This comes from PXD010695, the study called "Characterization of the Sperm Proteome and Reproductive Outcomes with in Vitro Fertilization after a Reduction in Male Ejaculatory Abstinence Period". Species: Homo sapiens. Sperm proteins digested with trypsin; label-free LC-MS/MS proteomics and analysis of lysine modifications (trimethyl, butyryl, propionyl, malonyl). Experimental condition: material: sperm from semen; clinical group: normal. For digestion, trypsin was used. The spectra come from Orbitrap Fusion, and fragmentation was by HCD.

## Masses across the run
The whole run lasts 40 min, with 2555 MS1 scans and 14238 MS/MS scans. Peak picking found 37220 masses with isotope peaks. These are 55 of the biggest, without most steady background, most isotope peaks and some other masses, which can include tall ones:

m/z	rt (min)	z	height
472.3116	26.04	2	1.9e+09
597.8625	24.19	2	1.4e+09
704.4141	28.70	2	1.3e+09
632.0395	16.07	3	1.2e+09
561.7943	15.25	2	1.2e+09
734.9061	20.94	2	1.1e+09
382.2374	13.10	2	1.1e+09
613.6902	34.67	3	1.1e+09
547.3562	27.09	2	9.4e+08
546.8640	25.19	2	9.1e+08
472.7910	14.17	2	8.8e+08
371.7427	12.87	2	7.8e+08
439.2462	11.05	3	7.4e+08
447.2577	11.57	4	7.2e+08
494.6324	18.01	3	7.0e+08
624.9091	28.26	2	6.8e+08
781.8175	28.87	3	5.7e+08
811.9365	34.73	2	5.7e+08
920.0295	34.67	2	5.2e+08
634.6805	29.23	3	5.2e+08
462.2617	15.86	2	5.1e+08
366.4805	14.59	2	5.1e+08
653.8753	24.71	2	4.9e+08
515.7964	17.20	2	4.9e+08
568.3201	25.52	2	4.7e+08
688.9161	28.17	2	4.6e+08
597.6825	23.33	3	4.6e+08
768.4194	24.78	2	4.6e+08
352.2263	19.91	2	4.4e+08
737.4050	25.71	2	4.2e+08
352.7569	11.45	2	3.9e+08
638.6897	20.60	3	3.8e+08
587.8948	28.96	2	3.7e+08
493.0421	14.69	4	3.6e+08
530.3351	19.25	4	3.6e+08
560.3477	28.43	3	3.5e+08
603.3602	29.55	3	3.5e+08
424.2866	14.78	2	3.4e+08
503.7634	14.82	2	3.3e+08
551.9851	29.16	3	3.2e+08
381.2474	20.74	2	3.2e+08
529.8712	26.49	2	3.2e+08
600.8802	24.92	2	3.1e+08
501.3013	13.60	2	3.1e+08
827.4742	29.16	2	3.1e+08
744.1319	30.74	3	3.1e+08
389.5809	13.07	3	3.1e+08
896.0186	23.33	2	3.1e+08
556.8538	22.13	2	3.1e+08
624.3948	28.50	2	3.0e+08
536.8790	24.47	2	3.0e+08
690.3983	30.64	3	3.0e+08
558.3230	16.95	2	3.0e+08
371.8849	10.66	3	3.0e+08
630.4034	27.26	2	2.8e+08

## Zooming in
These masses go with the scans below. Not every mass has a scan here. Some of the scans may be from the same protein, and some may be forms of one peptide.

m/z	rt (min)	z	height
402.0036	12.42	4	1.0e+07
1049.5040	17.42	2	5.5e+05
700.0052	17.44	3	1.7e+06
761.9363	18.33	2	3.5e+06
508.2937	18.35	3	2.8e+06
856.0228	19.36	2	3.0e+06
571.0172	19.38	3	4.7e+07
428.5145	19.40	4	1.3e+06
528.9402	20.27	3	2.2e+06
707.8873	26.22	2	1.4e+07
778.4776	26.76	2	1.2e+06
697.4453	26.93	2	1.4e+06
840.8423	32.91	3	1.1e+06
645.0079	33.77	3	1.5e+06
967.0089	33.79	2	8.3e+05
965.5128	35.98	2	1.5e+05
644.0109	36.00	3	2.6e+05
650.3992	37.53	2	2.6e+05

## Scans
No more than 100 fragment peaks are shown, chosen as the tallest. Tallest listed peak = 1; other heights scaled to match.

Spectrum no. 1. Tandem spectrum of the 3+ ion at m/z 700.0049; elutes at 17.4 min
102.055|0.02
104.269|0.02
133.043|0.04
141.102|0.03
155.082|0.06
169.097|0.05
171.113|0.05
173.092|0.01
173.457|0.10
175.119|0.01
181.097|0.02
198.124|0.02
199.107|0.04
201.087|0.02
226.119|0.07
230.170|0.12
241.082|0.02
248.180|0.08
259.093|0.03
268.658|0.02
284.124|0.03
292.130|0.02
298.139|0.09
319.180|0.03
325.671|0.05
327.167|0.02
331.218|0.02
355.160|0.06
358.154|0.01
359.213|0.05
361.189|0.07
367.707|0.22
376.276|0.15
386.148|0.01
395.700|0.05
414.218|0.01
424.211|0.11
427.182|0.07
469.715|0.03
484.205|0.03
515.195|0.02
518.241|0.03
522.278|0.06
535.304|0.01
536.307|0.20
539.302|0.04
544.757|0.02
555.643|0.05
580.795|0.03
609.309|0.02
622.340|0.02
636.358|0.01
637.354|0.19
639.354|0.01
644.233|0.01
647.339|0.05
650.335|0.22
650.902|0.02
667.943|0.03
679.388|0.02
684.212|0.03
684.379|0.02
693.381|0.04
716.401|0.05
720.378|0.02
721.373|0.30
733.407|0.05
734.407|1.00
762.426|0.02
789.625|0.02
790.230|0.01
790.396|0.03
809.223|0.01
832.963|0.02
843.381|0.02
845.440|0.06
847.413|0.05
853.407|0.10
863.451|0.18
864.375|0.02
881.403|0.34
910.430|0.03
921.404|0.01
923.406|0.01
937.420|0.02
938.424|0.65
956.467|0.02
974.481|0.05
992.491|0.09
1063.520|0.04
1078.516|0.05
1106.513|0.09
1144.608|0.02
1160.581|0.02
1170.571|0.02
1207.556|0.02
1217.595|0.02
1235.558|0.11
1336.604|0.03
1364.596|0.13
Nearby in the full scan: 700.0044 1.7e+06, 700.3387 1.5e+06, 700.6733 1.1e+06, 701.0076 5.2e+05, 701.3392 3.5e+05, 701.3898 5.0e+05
Peak identities:
102.055 → imm(E)
133.043 → imm(C(cam))
141.102 → PA-CO internal
155.082 → GP internal
169.097 → PA internal
171.113 → PT-CO internal
173.092 → AE-CO internal
181.097 → PT-H2O internal
199.107 → PT internal
201.087 → AE internal
226.119 → GPA internal
230.170 → cleaved tag
241.082 → EE-H2O internal
259.093 → EE internal
268.658 → y2++
292.130 → YQ internal
298.139 → PAE internal
319.180 → y3++
331.218 → a1
355.160 → GPAE internal
359.213 → b1
367.707 → y4++
376.276 → y1
386.148 → AC[+57.0215]GP internal
427.182 → PAEE internal
522.278 → b2
536.307 → y2
580.795 → y8++
609.309 → y9++
622.340 → a3
637.354 → y3
650.335 → b3
693.381 → a4
716.401 → y4-H2O
721.373 → b4
734.407 → y4
845.440 → y5-H2O
853.407 → a5
863.451 → y5
864.375 → b5-NH3
881.403 → b5
910.430 → a6
921.404 → b6-NH3
938.424 → b6
974.481 → y6-H2O
992.491 → y6
1063.520 → y7
1078.516 → a8
1106.513 → b8
1160.581 → y8
1207.556 → a9
1217.595 → y9
1235.558 → b9
1336.604 → a10
1364.596 → b10
Peptide candidates: {"[+229.1629]-EYQAC[+57.0215]GPAEEPTC[+57.0215]K[+229.1629]": "99%"}

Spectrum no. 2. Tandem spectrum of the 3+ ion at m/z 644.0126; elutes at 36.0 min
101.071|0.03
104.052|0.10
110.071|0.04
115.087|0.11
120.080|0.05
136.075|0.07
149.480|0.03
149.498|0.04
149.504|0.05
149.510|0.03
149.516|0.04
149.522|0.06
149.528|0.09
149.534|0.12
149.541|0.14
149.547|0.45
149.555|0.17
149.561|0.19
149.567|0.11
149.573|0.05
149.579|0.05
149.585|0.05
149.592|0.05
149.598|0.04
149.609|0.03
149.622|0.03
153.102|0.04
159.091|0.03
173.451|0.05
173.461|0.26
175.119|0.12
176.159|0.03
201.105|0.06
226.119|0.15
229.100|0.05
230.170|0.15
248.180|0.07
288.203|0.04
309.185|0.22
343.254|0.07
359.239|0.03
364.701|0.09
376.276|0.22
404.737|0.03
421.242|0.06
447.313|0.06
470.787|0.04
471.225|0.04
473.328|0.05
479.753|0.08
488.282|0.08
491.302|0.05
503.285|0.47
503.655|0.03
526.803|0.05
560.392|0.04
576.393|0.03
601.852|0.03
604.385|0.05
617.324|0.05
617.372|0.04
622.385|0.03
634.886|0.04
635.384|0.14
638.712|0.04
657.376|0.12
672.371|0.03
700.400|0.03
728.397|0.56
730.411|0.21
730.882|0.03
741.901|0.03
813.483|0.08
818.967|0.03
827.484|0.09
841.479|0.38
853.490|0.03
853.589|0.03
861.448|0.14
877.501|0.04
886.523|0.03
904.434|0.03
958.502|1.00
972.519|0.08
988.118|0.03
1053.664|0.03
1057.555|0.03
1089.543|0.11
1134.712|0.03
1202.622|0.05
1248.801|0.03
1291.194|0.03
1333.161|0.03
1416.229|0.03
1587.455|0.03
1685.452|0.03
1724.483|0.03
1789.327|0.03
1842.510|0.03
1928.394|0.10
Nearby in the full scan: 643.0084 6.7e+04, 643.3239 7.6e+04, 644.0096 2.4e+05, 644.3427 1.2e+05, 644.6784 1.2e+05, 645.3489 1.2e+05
Peak identities:
101.071 → imm(Q)
104.052 → imm(M)
175.119 → y1
230.170 → cleaved tag
288.203 → y2
343.254 → b1
359.239 → y3
471.225 → PMLE internal
479.753 → y8++
488.282 → y4
503.285 → b2
617.324 → y5
700.400 → a4
728.397 → b4
730.411 → y6
813.483 → a5
841.479 → b5
861.448 → y7
958.502 → y8
972.519 → b6
1089.543 → y9
1202.622 → y10
Peptide candidates: {"[+229.1629]-LC[+57.0215]PQLMPMLEEALR": "99%"}

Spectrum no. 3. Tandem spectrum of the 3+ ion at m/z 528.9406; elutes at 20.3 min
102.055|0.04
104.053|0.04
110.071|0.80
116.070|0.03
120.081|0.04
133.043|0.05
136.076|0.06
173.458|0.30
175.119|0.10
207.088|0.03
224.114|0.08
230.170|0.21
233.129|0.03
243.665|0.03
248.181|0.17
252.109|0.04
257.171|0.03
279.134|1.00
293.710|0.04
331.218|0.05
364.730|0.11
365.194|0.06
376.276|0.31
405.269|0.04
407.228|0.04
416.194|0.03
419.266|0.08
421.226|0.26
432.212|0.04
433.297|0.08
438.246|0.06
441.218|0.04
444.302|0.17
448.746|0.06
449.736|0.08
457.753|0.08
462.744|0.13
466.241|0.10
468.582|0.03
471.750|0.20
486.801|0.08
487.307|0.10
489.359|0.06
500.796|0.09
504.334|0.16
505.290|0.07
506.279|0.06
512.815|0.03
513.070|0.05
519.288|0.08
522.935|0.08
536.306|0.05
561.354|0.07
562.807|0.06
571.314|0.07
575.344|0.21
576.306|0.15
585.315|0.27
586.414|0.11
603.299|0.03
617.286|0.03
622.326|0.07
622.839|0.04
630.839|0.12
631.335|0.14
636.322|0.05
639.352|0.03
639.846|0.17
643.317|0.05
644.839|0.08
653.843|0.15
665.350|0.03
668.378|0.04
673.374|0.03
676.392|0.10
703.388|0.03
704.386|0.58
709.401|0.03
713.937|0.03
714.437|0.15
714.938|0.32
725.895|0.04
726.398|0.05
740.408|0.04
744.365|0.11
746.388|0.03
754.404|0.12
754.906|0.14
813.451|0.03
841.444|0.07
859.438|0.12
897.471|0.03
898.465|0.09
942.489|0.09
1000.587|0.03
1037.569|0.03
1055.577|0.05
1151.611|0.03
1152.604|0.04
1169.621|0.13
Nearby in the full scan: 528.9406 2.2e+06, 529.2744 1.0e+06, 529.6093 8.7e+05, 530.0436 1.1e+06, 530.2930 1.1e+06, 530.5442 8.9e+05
Peak identities:
102.055 → imm(E)
104.053 → imm(M)
110.071 → imm(H)
136.076 → imm(Y)
224.114 → NH-CO internal
230.170 → cleaved tag
252.109 → NH internal
279.134 → y2
331.218 → b1
365.194 → LNH internal
416.194 → y3
421.226 → b5++
432.212 → y7-H2O++
441.218 → y7++
444.302 → b2
462.744 → b6-H2O++
466.241 → HTLN internal
471.750 → b6++
519.288 → b7-H2O++
522.935 → parent-H2O+++
575.344 → b3
576.306 → b8-H2O++
585.315 → b8++
643.317 → y5
644.839 → b9-H2O++
653.843 → b9++
676.392 → a4
704.386 → b4
744.365 → y6
813.451 → a5
841.444 → b5
942.489 → b6
1037.569 → b7-H2O
1055.577 → b7
1151.611 → b8-H2O
1169.621 → b8
Peptide candidates: {"[+229.1629]-TIMEHTLNHPY": "99%"}

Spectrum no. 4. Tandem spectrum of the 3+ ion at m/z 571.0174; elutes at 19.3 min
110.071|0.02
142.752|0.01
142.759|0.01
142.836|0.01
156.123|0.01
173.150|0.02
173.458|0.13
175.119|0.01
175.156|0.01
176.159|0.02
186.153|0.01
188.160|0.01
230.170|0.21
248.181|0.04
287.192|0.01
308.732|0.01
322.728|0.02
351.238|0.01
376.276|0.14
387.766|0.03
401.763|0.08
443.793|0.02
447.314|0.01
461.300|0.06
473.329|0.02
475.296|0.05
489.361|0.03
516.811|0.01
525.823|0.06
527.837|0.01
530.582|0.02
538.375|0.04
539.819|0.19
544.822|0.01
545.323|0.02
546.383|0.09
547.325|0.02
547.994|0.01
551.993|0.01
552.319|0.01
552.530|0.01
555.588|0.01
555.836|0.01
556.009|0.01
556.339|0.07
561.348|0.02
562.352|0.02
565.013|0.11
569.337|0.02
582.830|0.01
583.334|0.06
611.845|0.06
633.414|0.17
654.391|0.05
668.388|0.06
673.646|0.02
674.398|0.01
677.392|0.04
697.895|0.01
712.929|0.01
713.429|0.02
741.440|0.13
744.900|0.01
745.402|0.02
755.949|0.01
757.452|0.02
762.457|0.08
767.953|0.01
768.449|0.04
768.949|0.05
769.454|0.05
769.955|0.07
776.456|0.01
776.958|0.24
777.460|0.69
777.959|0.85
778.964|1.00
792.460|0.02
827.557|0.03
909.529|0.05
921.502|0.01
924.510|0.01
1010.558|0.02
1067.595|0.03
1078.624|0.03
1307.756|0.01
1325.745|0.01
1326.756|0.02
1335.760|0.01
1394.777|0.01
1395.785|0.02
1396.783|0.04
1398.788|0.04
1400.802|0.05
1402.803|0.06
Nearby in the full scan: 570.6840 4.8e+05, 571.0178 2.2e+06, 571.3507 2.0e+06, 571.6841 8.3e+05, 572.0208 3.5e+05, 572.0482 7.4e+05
Peak identities:
230.170 → cleaved tag
287.192 → b1
322.728 → b2++
351.238 → b3++
376.276 → y1
401.763 → b4++
475.296 → b5++
489.361 → y2
539.819 → b6++
546.383 → y3
565.013 → parent-H2O+++
583.334 → b7++
611.845 → b8++
633.414 → y4
668.388 → b9++
712.929 → y9++
713.429 → y9++ M+1
762.457 → y5
909.529 → y6
1067.595 → y8
1078.624 → b6
1335.760 → b9
Peptide candidates: {"[+229.1629]-GK[+229.1629]GTFESGLK[+229.1629]": "99%"}

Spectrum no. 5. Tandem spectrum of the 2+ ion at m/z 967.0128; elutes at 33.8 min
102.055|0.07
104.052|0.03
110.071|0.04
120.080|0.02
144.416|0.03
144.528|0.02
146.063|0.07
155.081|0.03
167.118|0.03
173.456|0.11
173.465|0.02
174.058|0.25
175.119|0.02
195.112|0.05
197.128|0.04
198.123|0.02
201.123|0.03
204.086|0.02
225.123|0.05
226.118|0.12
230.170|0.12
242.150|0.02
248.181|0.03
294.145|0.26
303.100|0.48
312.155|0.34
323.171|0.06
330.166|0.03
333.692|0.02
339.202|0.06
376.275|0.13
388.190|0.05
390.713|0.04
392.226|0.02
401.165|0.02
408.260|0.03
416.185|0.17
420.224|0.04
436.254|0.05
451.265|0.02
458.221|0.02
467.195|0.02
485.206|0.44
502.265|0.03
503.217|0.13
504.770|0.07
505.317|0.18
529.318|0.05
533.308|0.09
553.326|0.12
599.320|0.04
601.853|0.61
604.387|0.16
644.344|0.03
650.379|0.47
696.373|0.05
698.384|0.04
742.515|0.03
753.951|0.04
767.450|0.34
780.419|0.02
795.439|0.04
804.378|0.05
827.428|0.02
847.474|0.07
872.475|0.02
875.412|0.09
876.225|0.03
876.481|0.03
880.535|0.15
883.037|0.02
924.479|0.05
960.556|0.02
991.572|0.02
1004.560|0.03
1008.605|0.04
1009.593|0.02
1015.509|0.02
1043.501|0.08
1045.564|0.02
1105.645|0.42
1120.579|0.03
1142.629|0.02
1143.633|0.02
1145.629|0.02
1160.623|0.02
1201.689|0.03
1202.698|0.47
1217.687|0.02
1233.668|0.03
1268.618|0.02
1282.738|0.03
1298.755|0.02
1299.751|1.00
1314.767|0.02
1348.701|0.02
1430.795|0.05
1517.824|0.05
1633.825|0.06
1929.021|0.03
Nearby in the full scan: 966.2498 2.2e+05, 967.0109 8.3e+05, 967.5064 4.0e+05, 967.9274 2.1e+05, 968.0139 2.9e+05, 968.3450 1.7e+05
Peak identities:
102.055 → imm(E)
104.052 → imm(M)
146.063 → a1
167.118 → PP-CO internal
174.058 → b1
195.112 → PP internal
198.123 → PQ-CO internal
201.123 → IS internal
226.118 → PQ internal
230.170 → cleaved tag
242.150 → QI internal
303.100 → b2
312.155 → EIS-H2O internal
323.171 → PPQ internal
330.166 → EIS internal
339.202 → PQI internal
376.275 → y1
388.190 → a3
416.185 → b3
420.224 → PPPQ internal
436.254 → PPQI internal
485.206 → b4-H2O
502.265 → PQIY internal
503.217 → b4
505.317 → y2
533.308 → PPPQI internal
553.326 → y7++
599.320 → PPQIY internal
601.853 → y8++
604.387 → y3
650.379 → y9++
696.373 → PPPQIY internal
698.384 → PPQIYV internal
767.450 → y4
880.535 → y5
991.572 → y6-NH3
1105.645 → y7
1202.698 → y8
1299.751 → y9
1430.795 → y10
1517.824 → y11
Peptide candidates: {"[+42.0106]-MEISMPPPQIYVEK[+229.1629]": "90%"}

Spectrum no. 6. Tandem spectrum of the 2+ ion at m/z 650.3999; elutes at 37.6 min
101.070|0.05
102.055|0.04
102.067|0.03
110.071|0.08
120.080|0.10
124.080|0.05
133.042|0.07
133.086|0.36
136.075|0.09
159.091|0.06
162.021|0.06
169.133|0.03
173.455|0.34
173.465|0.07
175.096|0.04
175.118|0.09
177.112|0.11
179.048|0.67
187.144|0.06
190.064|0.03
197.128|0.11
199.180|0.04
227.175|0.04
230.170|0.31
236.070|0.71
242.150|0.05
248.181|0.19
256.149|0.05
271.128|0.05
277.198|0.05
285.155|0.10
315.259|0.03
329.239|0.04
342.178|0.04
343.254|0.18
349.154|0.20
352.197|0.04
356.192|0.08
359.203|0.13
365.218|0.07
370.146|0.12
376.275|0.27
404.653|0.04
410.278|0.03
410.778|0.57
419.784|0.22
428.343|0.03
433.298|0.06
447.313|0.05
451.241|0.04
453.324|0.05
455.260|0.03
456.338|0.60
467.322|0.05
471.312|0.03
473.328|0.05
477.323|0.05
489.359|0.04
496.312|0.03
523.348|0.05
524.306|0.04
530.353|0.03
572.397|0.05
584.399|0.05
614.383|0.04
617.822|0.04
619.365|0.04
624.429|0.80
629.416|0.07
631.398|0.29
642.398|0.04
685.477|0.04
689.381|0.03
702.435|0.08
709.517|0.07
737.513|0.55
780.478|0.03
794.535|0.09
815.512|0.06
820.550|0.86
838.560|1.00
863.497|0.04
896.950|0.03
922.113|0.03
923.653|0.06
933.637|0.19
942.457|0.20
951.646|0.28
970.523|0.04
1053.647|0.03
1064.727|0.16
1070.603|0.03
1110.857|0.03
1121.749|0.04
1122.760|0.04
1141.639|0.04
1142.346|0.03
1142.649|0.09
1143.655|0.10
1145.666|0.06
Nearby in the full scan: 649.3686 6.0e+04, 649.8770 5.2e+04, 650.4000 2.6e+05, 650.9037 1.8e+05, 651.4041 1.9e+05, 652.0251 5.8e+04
Peak identities:
133.042 → imm(C(cam))
179.048 → y1
199.180 → IL-CO internal
227.175 → IL internal
230.170 → cleaved tag
236.070 → y2
315.259 → a1
343.254 → b1
349.154 → y3
428.343 → a2
456.338 → b2
496.312 → PAITI internal
624.429 → b4
709.517 → a5
737.513 → b5
820.550 → b6-H2O
838.560 → b6
923.653 → a7
933.637 → b7-H2O
951.646 → b7
1064.727 → b8
1121.749 → b9
1122.760 → b9 M+1
Peptide candidates: {"[+229.1629]-LLPAITILGC[+57.0215]": "99%"}

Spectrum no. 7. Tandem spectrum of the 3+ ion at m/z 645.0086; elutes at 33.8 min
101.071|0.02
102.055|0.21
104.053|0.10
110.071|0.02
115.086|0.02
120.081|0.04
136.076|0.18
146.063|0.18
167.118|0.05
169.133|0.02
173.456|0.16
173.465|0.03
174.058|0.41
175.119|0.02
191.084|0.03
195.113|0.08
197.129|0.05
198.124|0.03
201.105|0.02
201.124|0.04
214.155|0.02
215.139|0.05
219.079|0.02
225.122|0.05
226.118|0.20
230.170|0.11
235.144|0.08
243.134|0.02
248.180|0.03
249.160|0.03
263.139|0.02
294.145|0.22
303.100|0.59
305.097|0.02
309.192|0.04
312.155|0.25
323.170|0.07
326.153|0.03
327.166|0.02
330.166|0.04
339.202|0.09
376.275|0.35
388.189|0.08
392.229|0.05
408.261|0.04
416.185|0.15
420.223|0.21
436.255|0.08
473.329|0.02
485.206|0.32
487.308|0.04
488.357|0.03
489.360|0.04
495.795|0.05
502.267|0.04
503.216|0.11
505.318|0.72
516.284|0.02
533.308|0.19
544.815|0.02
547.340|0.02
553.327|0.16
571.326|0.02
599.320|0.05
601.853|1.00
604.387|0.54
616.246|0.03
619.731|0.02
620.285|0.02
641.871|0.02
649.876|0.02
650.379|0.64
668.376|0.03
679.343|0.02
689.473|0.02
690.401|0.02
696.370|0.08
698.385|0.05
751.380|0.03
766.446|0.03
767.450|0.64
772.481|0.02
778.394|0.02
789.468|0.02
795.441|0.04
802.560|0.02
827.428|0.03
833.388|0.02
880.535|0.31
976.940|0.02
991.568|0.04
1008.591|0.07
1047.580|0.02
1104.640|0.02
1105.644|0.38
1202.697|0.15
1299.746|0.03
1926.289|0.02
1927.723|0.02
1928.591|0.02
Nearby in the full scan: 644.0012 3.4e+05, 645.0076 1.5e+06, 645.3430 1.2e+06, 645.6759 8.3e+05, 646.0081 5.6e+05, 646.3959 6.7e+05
Same neutral mass as scan 5, at another charge and at about the same time. The peaks in common include scan 5's y4, y5, y7, y7++, y8, y8++, y9 and y9++.
Peak identities:
101.071 → imm(Q)
102.055 → imm(E)
104.053 → imm(M)
136.076 → imm(Y)
146.063 → a1
167.118 → PP-CO internal
174.058 → b1
191.084 → SM-CO internal
195.113 → PP internal
198.124 → PQ-CO internal
201.124 → IS internal
215.139 → EI-CO internal
219.079 → SM internal
225.122 → EI-H2O internal
226.118 → PQ internal
230.170 → cleaved tag
235.144 → YV-CO internal
243.134 → EI internal
263.139 → YV internal
303.100 → b2
312.155 → EIS-H2O internal
323.170 → PPQ internal
326.153 → MPP internal
330.166 → EIS internal
339.202 → PQI internal
376.275 → y1
388.189 → a3
416.185 → b3
420.223 → PPPQ internal
436.255 → PPQI internal
485.206 → b4-H2O
487.308 → y2-H2O
495.795 → y6-H2O++
502.267 → PQIY internal
503.216 → b4
505.318 → y2
533.308 → PPPQI internal
544.815 → y7-NH3++
553.327 → y7++
599.320 → PPQIY internal
601.853 → y8++
604.387 → y3
616.246 → b5-H2O
641.871 → y9-NH3++
650.379 → y9++
696.370 → PPPQIY internal
698.385 → PPQIYV internal
767.450 → y4
880.535 → y5
991.568 → y6-NH3
1008.591 → y6
1105.644 → y7
1202.697 → y8
1299.746 → y9
Peptide candidates: {"[+42.0106]-MEISMPPPQIYVEK[+229.1629]": "99%"}

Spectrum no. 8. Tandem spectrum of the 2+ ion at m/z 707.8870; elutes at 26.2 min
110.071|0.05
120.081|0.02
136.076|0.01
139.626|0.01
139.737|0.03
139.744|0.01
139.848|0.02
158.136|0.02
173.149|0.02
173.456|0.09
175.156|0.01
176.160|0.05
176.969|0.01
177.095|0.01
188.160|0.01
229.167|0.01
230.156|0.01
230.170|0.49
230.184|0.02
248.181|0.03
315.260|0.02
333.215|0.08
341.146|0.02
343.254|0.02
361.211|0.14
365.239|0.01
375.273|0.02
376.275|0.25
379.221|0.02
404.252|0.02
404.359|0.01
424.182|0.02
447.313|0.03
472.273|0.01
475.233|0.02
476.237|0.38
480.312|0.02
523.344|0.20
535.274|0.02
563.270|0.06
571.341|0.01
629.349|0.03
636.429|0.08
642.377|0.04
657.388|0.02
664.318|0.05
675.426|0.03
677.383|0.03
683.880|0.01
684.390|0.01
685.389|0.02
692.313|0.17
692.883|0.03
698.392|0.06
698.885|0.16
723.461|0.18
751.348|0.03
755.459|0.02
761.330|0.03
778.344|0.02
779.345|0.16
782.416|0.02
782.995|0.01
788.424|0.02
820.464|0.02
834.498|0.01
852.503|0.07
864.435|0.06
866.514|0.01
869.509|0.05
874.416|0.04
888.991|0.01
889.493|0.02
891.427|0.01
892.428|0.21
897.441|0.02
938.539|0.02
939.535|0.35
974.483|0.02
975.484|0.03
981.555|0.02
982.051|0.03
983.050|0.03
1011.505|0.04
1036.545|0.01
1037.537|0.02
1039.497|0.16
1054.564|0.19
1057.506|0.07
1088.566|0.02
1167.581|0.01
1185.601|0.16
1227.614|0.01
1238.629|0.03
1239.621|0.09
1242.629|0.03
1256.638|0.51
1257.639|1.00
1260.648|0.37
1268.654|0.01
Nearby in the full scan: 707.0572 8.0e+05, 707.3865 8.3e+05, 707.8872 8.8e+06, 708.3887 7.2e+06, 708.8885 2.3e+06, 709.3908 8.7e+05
Peak identities:
120.081 → imm(F)
230.170 → cleaved tag
333.215 → a1
361.211 → b1
376.275 → y1
476.237 → b2
523.344 → y2
535.274 → a3
563.270 → b3
636.429 → y3
664.318 → a4
692.313 → b4
698.885 → parent-H2O++
723.461 → y4
751.348 → a5
761.330 → b5-H2O
779.345 → b5
834.498 → y5-H2O
852.503 → y5
864.435 → a6
874.416 → b6-H2O
892.428 → b6
939.535 → y6
1011.505 → a7
1036.545 → y7-H2O
1037.537 → y7-NH3
1039.497 → b7
1054.564 → y7
Peptide candidates: {"[+229.1629]-MDSESLFK[+229.1629]": "99%"}

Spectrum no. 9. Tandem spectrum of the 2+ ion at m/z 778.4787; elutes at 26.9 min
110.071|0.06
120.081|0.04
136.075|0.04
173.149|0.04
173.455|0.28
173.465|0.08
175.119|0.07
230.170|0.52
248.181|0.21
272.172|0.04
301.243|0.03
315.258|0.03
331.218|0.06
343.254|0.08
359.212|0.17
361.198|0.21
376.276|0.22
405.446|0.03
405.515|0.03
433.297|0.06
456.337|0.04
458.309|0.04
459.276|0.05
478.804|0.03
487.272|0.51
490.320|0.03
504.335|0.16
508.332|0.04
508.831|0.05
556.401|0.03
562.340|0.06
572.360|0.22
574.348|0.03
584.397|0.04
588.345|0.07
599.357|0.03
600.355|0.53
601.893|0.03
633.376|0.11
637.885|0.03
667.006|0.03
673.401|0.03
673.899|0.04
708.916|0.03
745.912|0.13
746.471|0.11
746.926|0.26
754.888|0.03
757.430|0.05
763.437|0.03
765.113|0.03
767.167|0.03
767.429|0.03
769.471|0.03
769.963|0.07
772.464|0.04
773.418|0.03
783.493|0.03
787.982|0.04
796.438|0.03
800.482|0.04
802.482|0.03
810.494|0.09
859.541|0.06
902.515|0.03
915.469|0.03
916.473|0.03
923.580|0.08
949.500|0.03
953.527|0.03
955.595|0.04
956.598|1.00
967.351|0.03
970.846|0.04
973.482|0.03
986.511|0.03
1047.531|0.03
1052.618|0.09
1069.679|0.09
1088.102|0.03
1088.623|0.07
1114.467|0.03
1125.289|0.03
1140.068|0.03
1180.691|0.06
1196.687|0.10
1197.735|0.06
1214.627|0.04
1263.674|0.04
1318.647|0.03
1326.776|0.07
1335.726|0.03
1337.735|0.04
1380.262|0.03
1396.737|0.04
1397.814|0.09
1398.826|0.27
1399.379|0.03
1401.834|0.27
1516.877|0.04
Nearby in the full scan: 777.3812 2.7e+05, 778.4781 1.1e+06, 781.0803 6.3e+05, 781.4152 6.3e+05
Peak identities:
230.170 → cleaved tag
331.218 → a1
359.212 → b1
376.276 → y1
459.276 → a2
478.804 → y6++
487.272 → b2
504.335 → y2
572.360 → a3
600.355 → b3
633.376 → y3
769.471 → parent-H2O++
769.963 → parent-NH3++
810.494 → b5
859.541 → y5
923.580 → b6
956.598 → y6
1052.618 → b7
1069.679 → y7
1180.691 → b8
1197.735 → y8
Peptide candidates: {"[+229.1629]-EQIPLLEQK[+229.1629]": "99%"}

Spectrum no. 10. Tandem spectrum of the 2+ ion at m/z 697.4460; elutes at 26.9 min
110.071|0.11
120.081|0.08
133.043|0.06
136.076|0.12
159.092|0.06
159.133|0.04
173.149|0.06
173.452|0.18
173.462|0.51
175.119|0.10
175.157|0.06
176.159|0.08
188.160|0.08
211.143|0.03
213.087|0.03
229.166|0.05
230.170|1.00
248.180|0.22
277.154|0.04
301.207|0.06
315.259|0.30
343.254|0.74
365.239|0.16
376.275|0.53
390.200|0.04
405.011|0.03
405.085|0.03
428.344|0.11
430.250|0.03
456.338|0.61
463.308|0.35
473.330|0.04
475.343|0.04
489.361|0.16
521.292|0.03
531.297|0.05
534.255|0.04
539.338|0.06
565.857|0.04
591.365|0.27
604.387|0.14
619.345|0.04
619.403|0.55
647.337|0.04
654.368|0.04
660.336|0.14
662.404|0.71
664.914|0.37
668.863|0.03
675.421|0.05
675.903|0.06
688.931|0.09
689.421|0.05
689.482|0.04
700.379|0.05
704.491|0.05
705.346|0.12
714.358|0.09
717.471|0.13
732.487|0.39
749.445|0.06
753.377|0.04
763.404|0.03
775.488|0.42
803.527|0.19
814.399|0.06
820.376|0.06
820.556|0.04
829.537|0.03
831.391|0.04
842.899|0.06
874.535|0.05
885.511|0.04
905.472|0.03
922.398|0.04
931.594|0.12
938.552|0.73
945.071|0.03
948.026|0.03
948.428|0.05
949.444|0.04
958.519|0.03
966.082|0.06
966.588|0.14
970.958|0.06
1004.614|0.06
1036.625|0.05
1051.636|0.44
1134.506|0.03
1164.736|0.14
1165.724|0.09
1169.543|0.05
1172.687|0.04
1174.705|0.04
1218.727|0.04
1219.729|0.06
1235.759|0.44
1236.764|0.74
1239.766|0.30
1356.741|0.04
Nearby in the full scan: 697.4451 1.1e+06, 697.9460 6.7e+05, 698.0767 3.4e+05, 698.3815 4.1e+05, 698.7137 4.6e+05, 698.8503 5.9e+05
Peak identities:
136.076 → imm(Y)
230.170 → cleaved tag
277.154 → IY internal
315.259 → a1
343.254 → b1
376.275 → y1
428.344 → a2
456.338 → b2
463.308 → y2
591.365 → y3
619.403 → b3
662.404 → y4
688.931 → parent-NH3++
704.491 → a4
732.487 → b4
775.488 → y5
803.527 → b5
938.552 → y6
1051.636 → y7
Peptide candidates: {"[+229.1629]-LIYIAQSK[+229.1629]": "99%"}

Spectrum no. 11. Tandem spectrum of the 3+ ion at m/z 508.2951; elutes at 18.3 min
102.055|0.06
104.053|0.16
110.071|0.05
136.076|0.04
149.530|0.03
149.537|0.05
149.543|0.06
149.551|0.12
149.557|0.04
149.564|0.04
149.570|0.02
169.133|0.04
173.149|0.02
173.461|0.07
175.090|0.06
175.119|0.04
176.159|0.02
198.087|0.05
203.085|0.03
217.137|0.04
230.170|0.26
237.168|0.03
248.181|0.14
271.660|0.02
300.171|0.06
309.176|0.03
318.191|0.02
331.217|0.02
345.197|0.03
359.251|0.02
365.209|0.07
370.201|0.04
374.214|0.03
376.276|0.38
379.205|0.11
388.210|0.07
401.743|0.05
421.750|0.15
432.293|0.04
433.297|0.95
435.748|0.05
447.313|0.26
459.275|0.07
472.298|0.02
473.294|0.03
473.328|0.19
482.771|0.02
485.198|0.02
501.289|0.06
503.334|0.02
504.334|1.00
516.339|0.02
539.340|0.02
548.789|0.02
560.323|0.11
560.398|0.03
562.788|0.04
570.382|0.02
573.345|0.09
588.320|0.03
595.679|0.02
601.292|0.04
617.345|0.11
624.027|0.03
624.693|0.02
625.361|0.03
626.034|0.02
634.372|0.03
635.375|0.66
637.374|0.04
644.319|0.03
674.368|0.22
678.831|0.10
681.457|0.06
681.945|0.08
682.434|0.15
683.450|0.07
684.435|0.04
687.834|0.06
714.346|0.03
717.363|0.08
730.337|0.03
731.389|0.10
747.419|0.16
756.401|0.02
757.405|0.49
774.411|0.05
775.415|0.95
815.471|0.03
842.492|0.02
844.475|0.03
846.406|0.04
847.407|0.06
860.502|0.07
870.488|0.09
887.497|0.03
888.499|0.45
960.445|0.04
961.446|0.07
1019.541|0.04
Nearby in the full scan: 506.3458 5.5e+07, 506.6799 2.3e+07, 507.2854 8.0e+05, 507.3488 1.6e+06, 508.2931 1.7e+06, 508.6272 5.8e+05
Peak identities:
104.053 → imm(M)
175.090 → MA-CO internal
203.085 → MA internal
230.170 → cleaved tag
318.191 → y4++
331.217 → b1
359.251 → y1-NH3
376.276 → y1
433.297 → y2
459.275 → b2
504.334 → y3
560.323 → b3
588.320 → y10-NH3++
617.345 → b4
635.375 → y4
674.368 → b5
747.419 → a6
757.405 → b6-H2O
775.415 → b6
860.502 → a7
870.488 → b7-H2O
888.499 → b7
1019.541 → b8
Peptide candidates: {"[+229.1629]-TQTGGTIMAGK[+229.1629]": "99%"}

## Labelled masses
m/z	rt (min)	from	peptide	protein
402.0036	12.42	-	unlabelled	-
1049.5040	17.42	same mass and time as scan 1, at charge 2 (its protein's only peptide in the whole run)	[+229.1629]-EYQAC[+57.0215]GPAEEPTC[+57.0215]K[+229.1629]	MUC2 (rests on one peptide)
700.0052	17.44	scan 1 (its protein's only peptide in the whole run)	[+229.1629]-EYQAC[+57.0215]GPAEEPTC[+57.0215]K[+229.1629]	MUC2 (rests on one peptide)
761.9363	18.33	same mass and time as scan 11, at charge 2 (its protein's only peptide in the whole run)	[+229.1629]-TQTGGTIMAGK[+229.1629]	HDAC11 (rests on one peptide)
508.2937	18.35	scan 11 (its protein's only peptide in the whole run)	[+229.1629]-TQTGGTIMAGK[+229.1629]	HDAC11 (rests on one peptide)
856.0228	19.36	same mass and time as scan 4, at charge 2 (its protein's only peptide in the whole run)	[+229.1629]-GK[+229.1629]GTFESGLK[+229.1629]	SUCLA2 (rests on one peptide)
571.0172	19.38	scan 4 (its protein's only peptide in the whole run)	[+229.1629]-GK[+229.1629]GTFESGLK[+229.1629]	SUCLA2 (rests on one peptide)
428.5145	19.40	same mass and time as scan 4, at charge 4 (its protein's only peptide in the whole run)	[+229.1629]-GK[+229.1629]GTFESGLK[+229.1629]	SUCLA2 (rests on one peptide)
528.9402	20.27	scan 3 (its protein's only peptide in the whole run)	[+229.1629]-TIMEHTLNHPY	CPA5 (or a close relative) (rests on one peptide)
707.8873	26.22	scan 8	[+229.1629]-MDSESLFK[+229.1629]	GMPPA
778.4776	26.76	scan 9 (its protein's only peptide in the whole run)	[+229.1629]-EQIPLLEQK[+229.1629]	MMAA (rests on one peptide)
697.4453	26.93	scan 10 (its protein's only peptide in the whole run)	[+229.1629]-LIYIAQSK[+229.1629]	TRPM8 (rests on one peptide)
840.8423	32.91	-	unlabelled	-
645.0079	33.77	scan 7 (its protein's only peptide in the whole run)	[+42.0106]-MEISMPPPQIYVEK[+229.1629]	NME5 (rests on one peptide)
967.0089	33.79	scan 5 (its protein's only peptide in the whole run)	[+42.0106]-MEISMPPPQIYVEK[+229.1629]	NME5 (rests on one peptide)
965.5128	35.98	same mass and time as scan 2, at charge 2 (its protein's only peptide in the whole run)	[+229.1629]-LC[+57.0215]PQLMPMLEEALR	IPO4 (rests on one peptide)
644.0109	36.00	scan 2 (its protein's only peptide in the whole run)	[+229.1629]-LC[+57.0215]PQLMPMLEEALR	IPO4 (rests on one peptide)
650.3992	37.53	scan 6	[+229.1629]-LLPAITILGC[+57.0215]	GMPPA

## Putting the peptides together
- Scans 6 and 8: 2 peptides of Mannose-1-phosphate guanylyltransferase regulatory subunit alpha (GMPPA, Q96IJ6). These scans cover residues 369-376 and 380-389 of its 420 residues.